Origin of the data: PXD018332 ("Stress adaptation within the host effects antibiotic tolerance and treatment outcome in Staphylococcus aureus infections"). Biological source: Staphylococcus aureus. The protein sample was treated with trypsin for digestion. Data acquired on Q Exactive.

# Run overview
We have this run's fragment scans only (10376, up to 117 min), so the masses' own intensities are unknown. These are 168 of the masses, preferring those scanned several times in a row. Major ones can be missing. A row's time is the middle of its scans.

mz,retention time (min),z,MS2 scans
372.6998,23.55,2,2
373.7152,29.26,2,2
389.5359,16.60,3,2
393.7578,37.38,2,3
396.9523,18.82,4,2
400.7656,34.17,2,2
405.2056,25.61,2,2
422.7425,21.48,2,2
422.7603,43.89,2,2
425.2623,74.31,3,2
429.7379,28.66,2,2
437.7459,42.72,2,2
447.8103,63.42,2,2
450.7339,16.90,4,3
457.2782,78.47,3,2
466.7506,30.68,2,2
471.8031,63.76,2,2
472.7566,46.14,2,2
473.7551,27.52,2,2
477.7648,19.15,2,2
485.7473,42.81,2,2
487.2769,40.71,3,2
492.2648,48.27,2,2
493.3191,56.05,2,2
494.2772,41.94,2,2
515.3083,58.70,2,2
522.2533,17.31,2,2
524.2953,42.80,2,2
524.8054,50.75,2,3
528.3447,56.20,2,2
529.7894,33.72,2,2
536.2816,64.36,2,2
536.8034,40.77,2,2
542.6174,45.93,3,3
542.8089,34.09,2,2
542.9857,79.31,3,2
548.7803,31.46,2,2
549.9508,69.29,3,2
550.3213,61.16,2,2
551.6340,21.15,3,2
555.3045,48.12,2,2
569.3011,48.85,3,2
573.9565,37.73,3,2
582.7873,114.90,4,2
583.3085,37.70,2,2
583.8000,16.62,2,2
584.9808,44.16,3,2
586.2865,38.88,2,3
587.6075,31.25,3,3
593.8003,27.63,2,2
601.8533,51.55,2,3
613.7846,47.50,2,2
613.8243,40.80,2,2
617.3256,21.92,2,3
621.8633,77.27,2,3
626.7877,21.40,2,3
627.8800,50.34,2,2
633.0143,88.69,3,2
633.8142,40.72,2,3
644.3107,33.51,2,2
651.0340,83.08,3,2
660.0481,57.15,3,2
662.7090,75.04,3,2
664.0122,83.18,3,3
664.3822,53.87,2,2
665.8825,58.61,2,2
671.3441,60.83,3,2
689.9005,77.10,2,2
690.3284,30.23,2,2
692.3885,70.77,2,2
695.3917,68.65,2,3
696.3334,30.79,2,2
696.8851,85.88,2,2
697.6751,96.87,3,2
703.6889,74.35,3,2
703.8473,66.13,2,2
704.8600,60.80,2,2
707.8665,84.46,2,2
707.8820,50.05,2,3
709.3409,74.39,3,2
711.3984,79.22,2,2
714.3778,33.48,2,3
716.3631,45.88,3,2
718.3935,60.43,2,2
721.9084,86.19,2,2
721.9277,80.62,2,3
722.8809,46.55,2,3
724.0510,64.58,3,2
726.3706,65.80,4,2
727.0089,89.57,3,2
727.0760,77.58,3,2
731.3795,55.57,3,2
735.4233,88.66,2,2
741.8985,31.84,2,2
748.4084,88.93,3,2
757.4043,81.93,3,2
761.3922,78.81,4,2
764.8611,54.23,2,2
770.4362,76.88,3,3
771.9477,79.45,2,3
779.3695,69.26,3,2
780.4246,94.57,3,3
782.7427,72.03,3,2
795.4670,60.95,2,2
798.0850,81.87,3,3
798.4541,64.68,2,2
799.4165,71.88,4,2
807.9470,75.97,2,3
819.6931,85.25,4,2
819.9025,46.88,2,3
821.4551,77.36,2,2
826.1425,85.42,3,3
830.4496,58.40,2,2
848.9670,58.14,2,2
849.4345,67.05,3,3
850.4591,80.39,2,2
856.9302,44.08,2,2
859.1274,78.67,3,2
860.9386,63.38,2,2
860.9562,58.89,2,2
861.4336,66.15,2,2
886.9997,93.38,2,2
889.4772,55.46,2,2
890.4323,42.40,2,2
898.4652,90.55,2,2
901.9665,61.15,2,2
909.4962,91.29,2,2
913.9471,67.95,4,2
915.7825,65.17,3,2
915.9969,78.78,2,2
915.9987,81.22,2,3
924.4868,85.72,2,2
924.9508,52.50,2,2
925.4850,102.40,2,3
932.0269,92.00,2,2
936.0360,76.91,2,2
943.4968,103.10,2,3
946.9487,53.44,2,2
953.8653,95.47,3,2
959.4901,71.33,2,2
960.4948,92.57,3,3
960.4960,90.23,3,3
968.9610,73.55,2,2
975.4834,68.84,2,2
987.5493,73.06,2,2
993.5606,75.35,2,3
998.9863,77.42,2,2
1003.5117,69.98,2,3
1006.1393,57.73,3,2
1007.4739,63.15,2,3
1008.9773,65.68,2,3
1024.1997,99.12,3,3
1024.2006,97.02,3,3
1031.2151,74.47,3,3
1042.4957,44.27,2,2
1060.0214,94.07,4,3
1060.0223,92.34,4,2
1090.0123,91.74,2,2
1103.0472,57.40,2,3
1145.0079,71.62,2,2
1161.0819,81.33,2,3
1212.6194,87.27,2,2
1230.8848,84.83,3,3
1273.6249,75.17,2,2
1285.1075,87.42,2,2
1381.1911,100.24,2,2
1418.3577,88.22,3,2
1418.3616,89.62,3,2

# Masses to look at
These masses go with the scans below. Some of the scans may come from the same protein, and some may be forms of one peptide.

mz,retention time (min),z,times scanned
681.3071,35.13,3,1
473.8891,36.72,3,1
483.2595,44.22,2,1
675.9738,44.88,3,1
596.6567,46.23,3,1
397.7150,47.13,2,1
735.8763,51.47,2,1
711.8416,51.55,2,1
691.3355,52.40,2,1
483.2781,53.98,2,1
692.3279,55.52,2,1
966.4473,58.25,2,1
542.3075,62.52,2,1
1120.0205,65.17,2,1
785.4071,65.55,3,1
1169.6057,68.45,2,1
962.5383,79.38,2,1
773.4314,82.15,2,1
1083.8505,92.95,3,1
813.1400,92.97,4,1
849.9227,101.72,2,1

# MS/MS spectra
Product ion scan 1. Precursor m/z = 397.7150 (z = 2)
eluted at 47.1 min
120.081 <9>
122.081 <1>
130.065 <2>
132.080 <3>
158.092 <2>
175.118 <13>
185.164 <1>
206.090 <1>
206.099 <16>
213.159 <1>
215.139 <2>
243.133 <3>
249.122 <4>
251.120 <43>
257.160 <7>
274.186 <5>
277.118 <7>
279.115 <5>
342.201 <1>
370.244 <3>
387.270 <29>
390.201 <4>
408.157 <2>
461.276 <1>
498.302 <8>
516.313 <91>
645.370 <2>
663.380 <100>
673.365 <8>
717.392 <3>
Shortlist: no confident match

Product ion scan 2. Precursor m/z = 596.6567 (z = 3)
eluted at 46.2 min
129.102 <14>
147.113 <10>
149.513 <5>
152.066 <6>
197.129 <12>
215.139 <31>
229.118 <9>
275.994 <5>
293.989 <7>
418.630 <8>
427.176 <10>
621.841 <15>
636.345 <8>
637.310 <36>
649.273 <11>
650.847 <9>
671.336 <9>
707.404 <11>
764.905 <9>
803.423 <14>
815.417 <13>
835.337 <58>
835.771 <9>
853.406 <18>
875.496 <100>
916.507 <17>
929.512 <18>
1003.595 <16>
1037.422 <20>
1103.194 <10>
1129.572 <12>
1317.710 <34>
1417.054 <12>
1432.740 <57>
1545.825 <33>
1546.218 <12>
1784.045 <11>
Shortlist:
#1 EILDGQEKPATQLFAK | strong
Source protein: Metal-staphylopine-binding protein CntA (cntA, A0A0H3JTL0)
Fragment assignments: 147.113 y1+, 707.404 y6+, 875.496 y8+, 1003.595 y9+, 1317.710 y12+, 1432.740 y13+, 1545.825 y14+, 129.102 y1-H2O+, 621.841 y11-H2O++, 650.847 y12-NH3++, 764.905 y14-NH3++, 215.139 a2+, 229.118 int(LD)

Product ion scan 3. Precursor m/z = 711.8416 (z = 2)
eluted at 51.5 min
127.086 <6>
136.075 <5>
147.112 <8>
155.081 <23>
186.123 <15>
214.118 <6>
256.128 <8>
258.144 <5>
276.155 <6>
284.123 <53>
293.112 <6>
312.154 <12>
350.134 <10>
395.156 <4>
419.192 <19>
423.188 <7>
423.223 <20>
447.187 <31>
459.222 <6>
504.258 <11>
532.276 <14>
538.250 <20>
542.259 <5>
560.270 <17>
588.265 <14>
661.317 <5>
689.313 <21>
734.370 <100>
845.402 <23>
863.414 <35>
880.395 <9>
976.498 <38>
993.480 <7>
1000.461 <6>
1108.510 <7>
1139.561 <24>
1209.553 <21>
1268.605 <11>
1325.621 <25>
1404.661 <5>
Shortlist:
#1 PGEYLEPVDFEK | strong
Fragment assignments: 147.112 y1+, 276.155 y2+, 423.223 y3+, 538.250 y4+, 734.370 y6+, 863.414 y7+, 976.498 y8+, 1139.561 y9+, 1268.605 y10+, 1325.621 y11+, 155.081 b2+, 284.123 b3+, 447.187 b4+, 560.270 b5+, 689.313 b6+, 1000.461 b9+, 258.144 y2-H2O+, 845.402 y7-H2O+, 542.259 b5-H2O+, 127.086 a2+, 256.128 a3+, 419.192 a4+, 532.276 a5+, 661.317 a6+, 293.112 int(EY), 312.154 int(PVD), 350.134 int(GEY), 459.222 int(PVDF), 588.265 int(PVDFE), 136.075 Y immonium

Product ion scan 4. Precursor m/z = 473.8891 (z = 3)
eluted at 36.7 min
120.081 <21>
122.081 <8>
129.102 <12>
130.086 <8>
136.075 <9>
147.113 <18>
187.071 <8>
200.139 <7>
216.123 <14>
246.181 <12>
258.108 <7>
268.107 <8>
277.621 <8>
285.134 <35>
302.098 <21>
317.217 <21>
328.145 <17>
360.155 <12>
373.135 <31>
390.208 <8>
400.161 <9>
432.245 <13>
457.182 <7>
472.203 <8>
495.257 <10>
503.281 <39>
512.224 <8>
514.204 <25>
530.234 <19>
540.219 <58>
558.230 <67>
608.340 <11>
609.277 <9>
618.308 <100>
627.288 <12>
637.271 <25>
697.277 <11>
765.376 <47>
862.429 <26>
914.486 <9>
Shortlist:
#1 FHDGTPFDADAVK | very strong
Source protein: a variant or close relative of Metal-staphylopine-binding protein CntA (cntA, A0A0H3JTL0)
Fragment assignments: 147.113 y1+, 246.181 y2+, 317.217 y3+, 432.245 y4+, 503.281 y5+, 618.308 y6+, 765.376 y7+, 862.429 y8+, 285.134 b2+, 400.161 b3+, 457.182 b4+, 558.230 b5+, 328.145 b6++, 637.271 b12++, 129.102 y1-H2O+, 130.086 y1-NH3+, 540.219 b5-H2O+, 530.234 a5+, 187.071 int(DA), 258.108 int(ADA), 302.098 int(DAD), 360.155 int(PFD), 373.135 int(DADA), 120.081 F immonium

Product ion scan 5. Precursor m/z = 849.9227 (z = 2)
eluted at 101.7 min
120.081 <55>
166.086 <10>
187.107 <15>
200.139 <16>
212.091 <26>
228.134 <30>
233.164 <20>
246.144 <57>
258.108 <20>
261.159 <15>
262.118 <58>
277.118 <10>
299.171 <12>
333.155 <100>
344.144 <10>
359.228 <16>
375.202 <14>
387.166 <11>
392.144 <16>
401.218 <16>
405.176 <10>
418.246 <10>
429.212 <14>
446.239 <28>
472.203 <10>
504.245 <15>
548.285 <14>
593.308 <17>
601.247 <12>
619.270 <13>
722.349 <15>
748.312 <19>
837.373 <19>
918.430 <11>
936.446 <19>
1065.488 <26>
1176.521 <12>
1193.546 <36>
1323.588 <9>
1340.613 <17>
Shortlist:
#1 FNALFEDVEQFLNI | very strong
Source protein: HTH-type transcriptional regulator SarX (sarX, Q99VV3)
Fragment assignments: 246.144 y2+, 359.228 y3+, 262.118 b2+, 333.155 b3+, 446.239 b4+, 593.308 b5+, 722.349 b6+, 837.373 b7+, 936.446 b8+, 1065.488 b9+, 1193.546 b10+, 1340.613 b11+, 228.134 y2-H2O+, 429.212 b4-NH3+, 918.430 b8-H2O+, 1176.521 b10-NH3+, 1323.588 b11-NH3+, 418.246 a4+, 233.164 int(LF-CO), 258.108 int(EQ), 261.159 int(LF), 277.118 int(FE), 299.171 int(NAL), 344.144 int(EDV), 375.202 int(FLN), 387.166 int(EQF-H2O), 392.144 int(FED), 405.176 int(EQF), 472.203 int(DVEQ), 504.245 int(VEQF), 120.081 F immonium

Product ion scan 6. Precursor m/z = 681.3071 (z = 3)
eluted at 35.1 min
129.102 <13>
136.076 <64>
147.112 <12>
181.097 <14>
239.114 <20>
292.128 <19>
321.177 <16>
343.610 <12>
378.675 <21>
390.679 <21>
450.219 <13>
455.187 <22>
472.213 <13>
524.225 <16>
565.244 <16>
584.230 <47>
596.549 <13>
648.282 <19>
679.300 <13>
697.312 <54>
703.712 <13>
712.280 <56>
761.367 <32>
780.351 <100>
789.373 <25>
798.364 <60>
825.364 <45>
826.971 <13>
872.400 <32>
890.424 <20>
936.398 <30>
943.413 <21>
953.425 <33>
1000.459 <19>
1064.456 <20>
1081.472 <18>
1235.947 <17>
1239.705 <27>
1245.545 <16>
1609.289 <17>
Shortlist:
#1 HTTDELTYQQLM[Oxidation]DESSK | very strong
Source protein: D-alanine--D-alanyl carrier protein ligase (dltA, P0C397)
Fragment assignments: 147.112 y1+, 321.177 y3+, 450.219 y4+, 565.244 y5+, 712.280 y6+, 825.364 y7+, 953.425 y8+, 1081.472 y9+, 239.114 b2+, 455.187 b4+, 584.230 b5+, 697.312 b6+, 798.364 b7+, 129.102 y1-H2O+, 648.282 y6-CH4SO+, 761.367 y7-CH4SO+, 936.398 y8-NH3+, 1064.456 y9-NH3+, 679.300 b6-H2O+, 780.351 b7-H2O+, 390.679 b7-H2O++, 943.413 b8-H2O+, 472.213 b8-H2O++, 292.128 int(YQ), 136.076 Y immonium

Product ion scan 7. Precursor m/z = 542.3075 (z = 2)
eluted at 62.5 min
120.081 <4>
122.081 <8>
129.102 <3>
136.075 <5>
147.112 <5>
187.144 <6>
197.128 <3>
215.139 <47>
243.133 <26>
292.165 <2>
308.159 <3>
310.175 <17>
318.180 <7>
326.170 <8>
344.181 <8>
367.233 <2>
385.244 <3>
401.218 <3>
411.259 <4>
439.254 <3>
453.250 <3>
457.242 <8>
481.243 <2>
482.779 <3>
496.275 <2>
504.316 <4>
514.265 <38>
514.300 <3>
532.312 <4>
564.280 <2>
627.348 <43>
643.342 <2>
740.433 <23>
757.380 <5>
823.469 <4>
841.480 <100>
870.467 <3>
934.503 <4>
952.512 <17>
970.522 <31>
Shortlist:
#1 LETLLGFYK | very strong
Source protein: HTH-type transcriptional regulator SarX (sarX, Q99VV3)
Fragment assignments: 147.112 y1+, 310.175 y2+, 457.242 y3+, 514.265 y4+, 627.348 y5+, 740.433 y6+, 841.480 y7+, 970.522 y8+, 243.133 b2+, 344.181 b3+, 129.102 y1-H2O+, 292.165 y2-H2O+, 823.469 y7-H2O+, 952.512 y8-H2O+, 326.170 b3-H2O+, 439.254 b4-H2O+, 215.139 a2+, 318.180 int(LGF), 385.244 int(TLLG), 481.243 int(LGFY), 120.081 F immonium, 136.075 Y immonium

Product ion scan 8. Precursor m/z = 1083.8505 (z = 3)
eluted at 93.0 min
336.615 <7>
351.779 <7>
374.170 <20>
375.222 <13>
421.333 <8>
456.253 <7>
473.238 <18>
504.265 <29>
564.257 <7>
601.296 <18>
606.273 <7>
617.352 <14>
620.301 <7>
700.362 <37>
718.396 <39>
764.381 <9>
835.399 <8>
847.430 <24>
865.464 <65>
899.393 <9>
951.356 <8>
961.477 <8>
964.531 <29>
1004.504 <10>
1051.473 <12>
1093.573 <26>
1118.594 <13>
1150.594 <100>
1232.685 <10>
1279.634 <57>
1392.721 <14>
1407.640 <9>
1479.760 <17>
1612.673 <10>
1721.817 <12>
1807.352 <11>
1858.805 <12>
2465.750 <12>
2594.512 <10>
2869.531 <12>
Shortlist:
#1 VQPEFVFNTTDESFESLEGEVFTIEDIK | very strong
Source protein: D-alanine--D-alanyl carrier protein ligase (dltA, P0C397)
Fragment assignments: 375.222 y3+, 504.265 y4+, 617.352 y5+, 718.396 y6+, 865.464 y7+, 964.531 y8+, 1093.573 y9+, 1150.594 y10+, 1279.634 y11+, 1392.721 y12+, 1479.760 y13+, 601.296 b5+, 700.362 b6+, 847.430 b7+, 961.477 b8+, 1407.640 b12+, 374.170 int(PEF), 473.238 int(PEFV), 620.301 int(PEFVF)

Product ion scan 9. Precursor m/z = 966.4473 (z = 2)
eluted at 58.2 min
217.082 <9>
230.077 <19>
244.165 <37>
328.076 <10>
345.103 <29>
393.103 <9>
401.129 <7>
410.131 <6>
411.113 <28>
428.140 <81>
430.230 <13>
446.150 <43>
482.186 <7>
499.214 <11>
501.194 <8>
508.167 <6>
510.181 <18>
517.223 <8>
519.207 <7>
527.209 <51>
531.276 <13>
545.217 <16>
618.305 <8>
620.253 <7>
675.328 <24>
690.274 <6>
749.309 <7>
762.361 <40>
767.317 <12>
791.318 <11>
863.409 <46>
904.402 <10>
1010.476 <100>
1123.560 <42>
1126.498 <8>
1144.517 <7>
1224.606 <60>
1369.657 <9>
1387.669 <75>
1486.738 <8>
Shortlist:
#1 DNDTVYTIFTSGSTGEPK | very strong
Source protein: D-alanine--D-alanyl carrier protein ligase (dltA, P0C397)
Fragment assignments: 244.165 y2+, 430.230 y4+, 531.276 y5+, 618.305 y6+, 675.328 y7+, 762.361 y8+, 863.409 y9+, 1010.476 y10+, 1123.560 y11+, 1224.606 y12+, 1387.669 y13+, 1486.738 y14+, 230.077 b2+, 345.103 b3+, 446.150 b4+, 545.217 b5+, 1369.657 y13-H2O+, 328.076 b3-NH3+, 428.140 b4-H2O+, 527.209 b5-H2O+, 690.274 b6-H2O+, 791.318 b7-H2O+, 904.402 b8-H2O+, 517.223 a5+, 217.082 int(DT)

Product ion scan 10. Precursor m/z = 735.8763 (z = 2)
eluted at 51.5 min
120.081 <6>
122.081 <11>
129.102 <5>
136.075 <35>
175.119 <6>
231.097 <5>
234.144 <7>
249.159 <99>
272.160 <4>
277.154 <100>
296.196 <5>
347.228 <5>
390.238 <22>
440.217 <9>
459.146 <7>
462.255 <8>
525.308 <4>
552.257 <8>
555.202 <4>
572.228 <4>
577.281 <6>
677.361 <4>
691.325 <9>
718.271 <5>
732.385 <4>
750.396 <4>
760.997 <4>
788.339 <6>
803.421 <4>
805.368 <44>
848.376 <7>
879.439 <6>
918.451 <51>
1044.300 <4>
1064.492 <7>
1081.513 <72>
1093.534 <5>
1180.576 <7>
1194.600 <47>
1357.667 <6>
Shortlist:
#1 IYIYLNNDDISK | very strong
Source protein: HTH-type transcriptional regulator SarX (sarX, Q99VV3)
Fragment assignments: 234.144 y2+, 347.228 y3+, 462.255 y4+, 577.281 y5+, 691.325 y6+, 805.368 y7+, 918.451 y8+, 1081.513 y9+, 1194.600 y10+, 1357.667 y11+, 277.154 b2+, 390.238 b3+, 129.102 y1-H2O+, 788.339 y7-NH3+, 1064.492 y9-NH3+, 249.159 a2+, 440.217 int(YIY), 459.146 int(NNDD), 136.075 Y immonium

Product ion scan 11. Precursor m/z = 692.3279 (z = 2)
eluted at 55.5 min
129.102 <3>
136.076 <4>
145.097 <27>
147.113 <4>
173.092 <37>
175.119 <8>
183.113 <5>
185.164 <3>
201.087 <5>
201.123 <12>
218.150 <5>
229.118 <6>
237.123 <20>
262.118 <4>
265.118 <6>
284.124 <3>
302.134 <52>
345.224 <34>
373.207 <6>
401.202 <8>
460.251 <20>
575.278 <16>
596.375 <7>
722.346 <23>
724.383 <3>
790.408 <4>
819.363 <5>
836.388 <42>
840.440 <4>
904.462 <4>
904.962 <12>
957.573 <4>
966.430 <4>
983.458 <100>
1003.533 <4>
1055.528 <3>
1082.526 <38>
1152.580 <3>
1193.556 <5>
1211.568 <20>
Shortlist:
#1 TAEVFNFDDGIR | very strong
Source protein: D-alanine--D-alanyl carrier protein ligase (dltA, P0C397)
Fragment assignments: 175.119 y1+, 345.224 y3+, 460.251 y4+, 575.278 y5+, 722.346 y6+, 836.388 y7+, 983.458 y8+, 1082.526 y9+, 1211.568 y10+, 173.092 b2+, 302.134 b3+, 401.202 b4+, 819.363 y7-NH3+, 966.430 y8-NH3+, 1193.556 y10-H2O+, 284.124 b3-H2O+, 145.097 a2+, 373.207 a4+, 201.087 int(AE), 201.123 int(EV-CO), 229.118 int(EV), 262.118 int(FN)

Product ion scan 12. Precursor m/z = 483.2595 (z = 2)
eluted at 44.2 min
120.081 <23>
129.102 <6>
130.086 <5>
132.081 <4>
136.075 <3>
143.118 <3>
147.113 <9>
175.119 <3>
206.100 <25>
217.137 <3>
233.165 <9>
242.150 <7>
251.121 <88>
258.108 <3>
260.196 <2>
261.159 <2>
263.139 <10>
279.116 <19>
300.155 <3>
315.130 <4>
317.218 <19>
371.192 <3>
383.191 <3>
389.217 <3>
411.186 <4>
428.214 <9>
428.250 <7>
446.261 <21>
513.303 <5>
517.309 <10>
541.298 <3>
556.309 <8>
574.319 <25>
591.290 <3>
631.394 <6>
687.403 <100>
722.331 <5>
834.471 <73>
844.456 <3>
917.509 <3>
Shortlist:
#1 MFLQEGIK | very strong
Source protein: Mechanosensitive ion channel (GAY51_01755, A0A6B1RR64)
Fragment assignments: 147.113 y1+, 260.196 y2+, 317.218 y3+, 446.261 y4+, 574.319 y5+, 687.403 y6+, 834.471 y7+, 279.116 b2+, 129.102 y1-H2O+, 130.086 y1-NH3+, 428.250 y4-H2O+, 556.309 y5-H2O+, 251.121 a2+, 233.165 int(FL-CO), 242.150 int(LQ), 258.108 int(QE), 261.159 int(FL), 300.155 int(EGI), 315.130 int(QEG), 371.192 int(LQE), 389.217 int(FLQ), 428.214 int(LQEG), 120.081 F immonium

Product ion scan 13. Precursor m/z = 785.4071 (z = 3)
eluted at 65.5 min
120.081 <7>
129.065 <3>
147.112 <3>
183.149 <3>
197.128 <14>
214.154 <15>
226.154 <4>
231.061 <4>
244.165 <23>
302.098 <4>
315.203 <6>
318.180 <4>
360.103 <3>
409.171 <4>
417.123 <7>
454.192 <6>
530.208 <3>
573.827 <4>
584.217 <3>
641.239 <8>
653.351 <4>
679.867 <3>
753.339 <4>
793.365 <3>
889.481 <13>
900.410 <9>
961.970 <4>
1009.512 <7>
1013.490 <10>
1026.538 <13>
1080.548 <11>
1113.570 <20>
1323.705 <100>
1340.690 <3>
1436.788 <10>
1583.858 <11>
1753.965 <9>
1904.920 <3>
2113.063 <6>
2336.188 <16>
Shortlist:
#1 QIDDEGIFIPISHGSMTVVAPK | very strong
Source protein: Metal-staphylopine-binding protein CntA (cntA, A0A0H3JTL0)
Fragment assignments: 147.112 y1+, 244.165 y2+, 315.203 y3+, 889.481 y9+, 1026.538 y10+, 1113.570 y11+, 1323.705 y13+, 1436.788 y14+, 1583.858 y15+, 1753.965 y17+, 2113.063 y20+, 226.154 y2-H2O+, 1009.512 y10-NH3+, 653.351 y13-H2O++, 454.192 b4-H2O+, 584.217 b5-NH3+, 641.239 b6-NH3+, 753.339 b7-H2O+, 900.410 b8-H2O+, 1013.490 b9-H2O+, 961.970 b18-H2O++, 214.154 a2+, 231.061 int(DD), 302.098 int(DEG), 318.180 int(GIF), 360.103 int(DDE), 417.123 int(DDEG), 120.081 F immonium

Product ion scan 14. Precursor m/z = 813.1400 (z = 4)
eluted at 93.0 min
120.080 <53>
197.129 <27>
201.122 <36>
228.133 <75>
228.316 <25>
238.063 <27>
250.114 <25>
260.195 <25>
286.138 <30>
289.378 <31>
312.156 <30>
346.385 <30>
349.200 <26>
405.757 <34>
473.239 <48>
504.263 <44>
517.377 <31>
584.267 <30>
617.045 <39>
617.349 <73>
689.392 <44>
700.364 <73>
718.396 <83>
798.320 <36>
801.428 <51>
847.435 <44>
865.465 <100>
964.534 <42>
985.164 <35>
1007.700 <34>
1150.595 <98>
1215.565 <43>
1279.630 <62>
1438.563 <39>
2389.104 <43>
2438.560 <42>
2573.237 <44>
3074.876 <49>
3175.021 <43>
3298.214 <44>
Same neutral mass as scan 8, in a different charge state and at about the same time. Recurring here: that scan's b7+, y4+, y5+, y6+, y7+, y8+, y10+ and y11+.
Shortlist:
#1 VQPEFVFNTTDESFESLEGEVFTIEDIK | strong
Source protein: D-alanine--D-alanyl carrier protein ligase (dltA, P0C397)
Fragment assignments: 260.195 y2+, 504.263 y4+, 617.349 y5+, 718.396 y6+, 865.465 y7+, 964.534 y8+, 1150.595 y10+, 1279.630 y11+, 228.133 b2+, 700.364 b6+, 847.435 b7+, 584.267 b5-NH3+, 201.122 int(SL), 286.138 int(GEV), 473.239 int(PEFV), 120.080 F immonium

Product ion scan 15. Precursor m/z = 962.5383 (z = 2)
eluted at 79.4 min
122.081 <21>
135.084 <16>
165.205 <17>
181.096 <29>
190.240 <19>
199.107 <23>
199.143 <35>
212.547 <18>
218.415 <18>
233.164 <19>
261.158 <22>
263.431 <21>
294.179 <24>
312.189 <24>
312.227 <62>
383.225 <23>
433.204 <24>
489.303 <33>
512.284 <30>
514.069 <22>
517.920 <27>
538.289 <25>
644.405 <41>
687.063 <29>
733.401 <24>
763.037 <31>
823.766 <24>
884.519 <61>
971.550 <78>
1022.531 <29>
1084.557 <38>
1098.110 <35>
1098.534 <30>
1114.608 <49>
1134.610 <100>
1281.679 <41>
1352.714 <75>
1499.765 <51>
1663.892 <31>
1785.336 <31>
Shortlist:
#1 FIPTIAFYSPNALGAITK | strong
Source protein: Probable molybdenum cofactor guanylyltransferase (mobA, P65404)
Fragment assignments: 489.303 y5+, 884.519 y9+, 971.550 y10+, 1134.610 y11+, 1281.679 y12+, 1352.714 y13+, 733.401 y14++, 1663.892 y16+, 261.158 b2+, 1022.531 b9-H2O+, 233.164 a2+, 294.179 int(IPT-H2O), 312.189 int(IPT), 383.225 int(PTIA)

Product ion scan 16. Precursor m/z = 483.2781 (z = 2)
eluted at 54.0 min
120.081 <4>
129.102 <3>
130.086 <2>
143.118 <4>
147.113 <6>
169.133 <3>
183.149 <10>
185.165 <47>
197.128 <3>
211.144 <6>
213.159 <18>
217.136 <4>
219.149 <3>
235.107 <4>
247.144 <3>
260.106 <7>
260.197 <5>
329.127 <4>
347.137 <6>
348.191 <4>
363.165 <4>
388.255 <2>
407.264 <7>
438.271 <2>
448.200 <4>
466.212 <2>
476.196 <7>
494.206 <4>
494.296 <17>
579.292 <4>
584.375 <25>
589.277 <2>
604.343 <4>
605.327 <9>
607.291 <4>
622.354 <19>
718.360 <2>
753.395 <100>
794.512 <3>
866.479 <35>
Shortlist:
#1 VLMQSFLK | very strong
Source protein: HTH-type transcriptional regulator SarX (sarX, Q99VV3)
Fragment assignments: 147.113 y1+, 260.197 y2+, 407.264 y3+, 494.296 y4+, 622.354 y5+, 753.395 y6+, 866.479 y7+, 213.159 b2+, 129.102 y1-H2O+, 130.086 y1-NH3+, 604.343 y5-H2O+, 605.327 y5-NH3+, 185.165 a2+, 235.107 int(SF), 260.106 int(MQ), 329.127 int(MQS-H2O), 347.137 int(MQS), 348.191 int(SFL), 363.165 int(QSF), 494.206 int(MQSF), 120.081 F immonium

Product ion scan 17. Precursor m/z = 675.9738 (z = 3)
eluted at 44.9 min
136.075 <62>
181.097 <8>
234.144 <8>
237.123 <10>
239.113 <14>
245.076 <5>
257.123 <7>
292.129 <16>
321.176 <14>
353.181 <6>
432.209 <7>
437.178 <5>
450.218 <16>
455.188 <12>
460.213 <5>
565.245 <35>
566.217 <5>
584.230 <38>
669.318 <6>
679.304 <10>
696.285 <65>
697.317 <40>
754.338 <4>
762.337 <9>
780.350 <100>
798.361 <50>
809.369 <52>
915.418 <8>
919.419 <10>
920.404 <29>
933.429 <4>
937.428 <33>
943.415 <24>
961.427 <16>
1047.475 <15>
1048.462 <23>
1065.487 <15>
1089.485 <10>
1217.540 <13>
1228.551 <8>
Against scan 6, this peptide measures about 16.00 Da lighter. The peaks in common include scan 6's b2+, b4+, b5+, b6+, b7+, y3+, y4+ and y5+. Moved by the same mass: that scan's y6+ to 696.285, y7+ to 809.369, y8+ to 937.428, y9+ to 1065.487.
Shortlist:
#1 HTTDELTYQQLMDESSK | very strong
Source protein: D-alanine--D-alanyl carrier protein ligase (dltA, P0C397)
Fragment assignments: 234.144 y2+, 321.176 y3+, 450.218 y4+, 565.245 y5+, 696.285 y6+, 809.369 y7+, 937.428 y8+, 1065.487 y9+, 1228.551 y10+, 239.113 b2+, 455.188 b4+, 584.230 b5+, 697.317 b6+, 798.361 b7+, 961.427 b8+, 1089.485 b9+, 1217.540 b10+, 432.209 y4-H2O+, 919.419 y8-H2O+, 920.404 y8-NH3+, 460.213 y8-H2O++, 1047.475 y9-H2O+, 1048.462 y9-NH3+, 437.178 b4-H2O+, 566.217 b5-H2O+, 679.304 b6-H2O+, 780.350 b7-H2O+, 943.415 b8-H2O+, 669.318 a6+, 933.429 a8+, 245.076 int(DE), 257.123 int(QQ), 292.129 int(YQ), 136.075 Y immonium

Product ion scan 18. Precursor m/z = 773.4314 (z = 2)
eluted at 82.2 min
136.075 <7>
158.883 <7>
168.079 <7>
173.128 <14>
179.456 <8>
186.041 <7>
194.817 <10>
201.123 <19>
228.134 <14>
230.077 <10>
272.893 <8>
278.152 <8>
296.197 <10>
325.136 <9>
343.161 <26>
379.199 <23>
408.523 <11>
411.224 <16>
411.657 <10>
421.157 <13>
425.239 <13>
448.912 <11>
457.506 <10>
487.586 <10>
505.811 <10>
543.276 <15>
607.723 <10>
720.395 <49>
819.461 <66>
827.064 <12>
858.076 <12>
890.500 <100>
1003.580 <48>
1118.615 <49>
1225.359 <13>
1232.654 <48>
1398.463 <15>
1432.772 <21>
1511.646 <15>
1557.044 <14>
Shortlist:
#1 LSLNDLAVLDLTMK | very strong
Source protein: HTH-type transcriptional regulator SarX (sarX, Q99VV3)
Fragment assignments: 278.152 y2+, 379.199 y3+, 720.395 y6+, 819.461 y7+, 890.500 y8+, 1003.580 y9+, 1118.615 y10+, 1232.654 y11+, 1432.772 y13+, 201.123 b2+, 543.276 b5+, 296.197 b3-H2O+, 411.224 b4-NH3+, 173.128 a2+, 228.134 int(LN), 230.077 int(ND), 343.161 int(LND)

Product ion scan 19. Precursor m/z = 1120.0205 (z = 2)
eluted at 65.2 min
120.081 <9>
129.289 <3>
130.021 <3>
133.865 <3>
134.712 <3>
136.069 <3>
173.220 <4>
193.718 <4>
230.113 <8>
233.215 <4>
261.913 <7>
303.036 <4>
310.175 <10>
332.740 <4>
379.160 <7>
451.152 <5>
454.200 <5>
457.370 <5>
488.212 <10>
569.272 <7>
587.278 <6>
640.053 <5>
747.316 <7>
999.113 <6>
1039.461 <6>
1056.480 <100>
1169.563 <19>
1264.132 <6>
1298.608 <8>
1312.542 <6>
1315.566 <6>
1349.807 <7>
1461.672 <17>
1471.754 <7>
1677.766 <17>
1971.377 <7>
Shortlist:
#1 VSFTQSQYELPFNEMQYK | strong
Source protein: Metal-staphylopine-binding protein CntA (cntA, A0A0H3JTL0)
Fragment assignments: 310.175 y2+, 569.272 y4+, 1056.480 y8+, 1169.563 y9+, 1298.608 y10+, 1461.672 y11+, 1039.461 y8-NH3+, 230.113 int(TQ), 379.160 int(SQY), 488.212 int(PFNE), 747.316 int(PFNEMQ), 120.081 F immonium

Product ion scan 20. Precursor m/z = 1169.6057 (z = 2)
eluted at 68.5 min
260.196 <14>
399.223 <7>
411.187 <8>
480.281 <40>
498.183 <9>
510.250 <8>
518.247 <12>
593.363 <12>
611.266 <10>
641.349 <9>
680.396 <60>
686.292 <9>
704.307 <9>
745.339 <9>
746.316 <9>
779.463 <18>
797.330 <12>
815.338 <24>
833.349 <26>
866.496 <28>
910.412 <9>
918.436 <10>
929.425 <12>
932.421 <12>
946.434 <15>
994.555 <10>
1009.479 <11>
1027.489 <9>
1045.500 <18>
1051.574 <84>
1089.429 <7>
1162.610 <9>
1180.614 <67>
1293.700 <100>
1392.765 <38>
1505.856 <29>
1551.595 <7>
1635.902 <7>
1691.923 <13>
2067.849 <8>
Shortlist:
#1 LSTTDEGELVIEGQSVSLGYLK | very strong
Source protein: a variant or close relative of D-alanine--D-alanyl carrier protein ligase (dltA, P0C397)
Fragment assignments: 260.196 y2+, 480.281 y4+, 593.363 y5+, 680.396 y6+, 779.463 y7+, 866.496 y8+, 994.555 y9+, 1051.574 y10+, 1180.614 y11+, 1293.700 y12+, 1392.765 y13+, 1505.856 y14+, 1691.923 y16+, 518.247 b5+, 704.307 b7+, 833.349 b8+, 946.434 b9+, 1045.500 b10+, 1162.610 y11-H2O+, 686.292 b7-H2O+, 815.338 b8-H2O+, 1027.489 b10-H2O+, 918.436 a9+, 399.223 int(GELV)

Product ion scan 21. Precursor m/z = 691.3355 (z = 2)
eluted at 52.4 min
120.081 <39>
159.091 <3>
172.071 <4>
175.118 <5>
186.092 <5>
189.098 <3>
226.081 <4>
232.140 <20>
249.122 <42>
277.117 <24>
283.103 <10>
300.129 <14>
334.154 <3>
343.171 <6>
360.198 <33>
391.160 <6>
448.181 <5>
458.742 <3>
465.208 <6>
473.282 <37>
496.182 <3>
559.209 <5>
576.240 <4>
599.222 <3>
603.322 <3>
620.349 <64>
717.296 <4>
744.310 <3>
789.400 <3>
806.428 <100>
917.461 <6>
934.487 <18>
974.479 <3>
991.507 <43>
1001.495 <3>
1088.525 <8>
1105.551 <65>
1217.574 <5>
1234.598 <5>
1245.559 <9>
Shortlist:
#1 FENGQWFIQGR | very strong
Source protein: D-alanine--D-alanyl carrier protein ligase (dltA, P0C397)
Fragment assignments: 175.118 y1+, 232.140 y2+, 360.198 y3+, 473.282 y4+, 620.349 y5+, 806.428 y6+, 934.487 y7+, 991.507 y8+, 1105.551 y9+, 1234.598 y10+, 277.117 b2+, 391.160 b3+, 448.181 b4+, 576.240 b5+, 343.171 y3-NH3+, 603.322 y5-NH3+, 789.400 y6-NH3+, 917.461 y7-NH3+, 974.479 y8-NH3+, 1088.525 y9-NH3+, 1217.574 y10-NH3+, 559.209 b5-NH3+, 744.310 b6-H2O+, 249.122 a2+, 172.071 int(NG), 300.129 int(NGQ), 334.154 int(WF), 120.081 F immonium, 159.091 W immonium

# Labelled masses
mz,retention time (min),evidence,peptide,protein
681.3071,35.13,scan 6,HTTDELTYQQLM[Oxidation]DESSK,dltA
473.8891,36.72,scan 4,FHDGTPFDADAVK,a variant or close relative of cntA
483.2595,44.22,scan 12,MFLQEGIK,Mechanosensitive ion channel (A0A6B1RR64)
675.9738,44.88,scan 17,HTTDELTYQQLMDESSK,dltA
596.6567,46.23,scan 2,EILDGQEKPATQLFAK,cntA
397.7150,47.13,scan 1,unknown,-
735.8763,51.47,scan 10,IYIYLNNDDISK,sarX
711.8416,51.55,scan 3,PGEYLEPVDFEK,-
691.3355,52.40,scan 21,FENGQWFIQGR,dltA
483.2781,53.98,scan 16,VLMQSFLK,sarX
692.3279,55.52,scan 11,TAEVFNFDDGIR,dltA
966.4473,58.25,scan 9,DNDTVYTIFTSGSTGEPK,dltA
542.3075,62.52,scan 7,LETLLGFYK,sarX
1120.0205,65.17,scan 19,VSFTQSQYELPFNEMQYK,cntA
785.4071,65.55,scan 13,QIDDEGIFIPISHGSMTVVAPK,cntA
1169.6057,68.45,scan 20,LSTTDEGELVIEGQSVSLGYLK,a variant or close relative of dltA
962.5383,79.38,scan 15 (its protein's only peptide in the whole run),FIPTIAFYSPNALGAITK,mobA (rests on one peptide)
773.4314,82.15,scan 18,LSLNDLAVLDLTMK,sarX
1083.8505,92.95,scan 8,VQPEFVFNTTDESFESLEGEVFTIEDIK,dltA
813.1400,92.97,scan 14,VQPEFVFNTTDESFESLEGEVFTIEDIK,dltA
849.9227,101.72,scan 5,FNALFEDVEQFLNI,sarX

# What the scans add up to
- Scans 2, 4, 13 and 19: 4 peptides of Metal-staphylopine-binding protein CntA (cntA, A0A0H3JTL0) or of its close relatives.
- Scans 5, 7, 10, 16 and 18: 5 peptides of HTH-type transcriptional regulator SarX (sarX, Q99VV3). These scans cover residues 6-14, 29-42, 49-56 and 94-119 of its 119 residues.
- Scans 6, 8, 9, 11, 14, 17, 20 and 21: 6 peptides of D-alanine--D-alanyl carrier protein ligase (dltA, P0C397) or of its close relatives.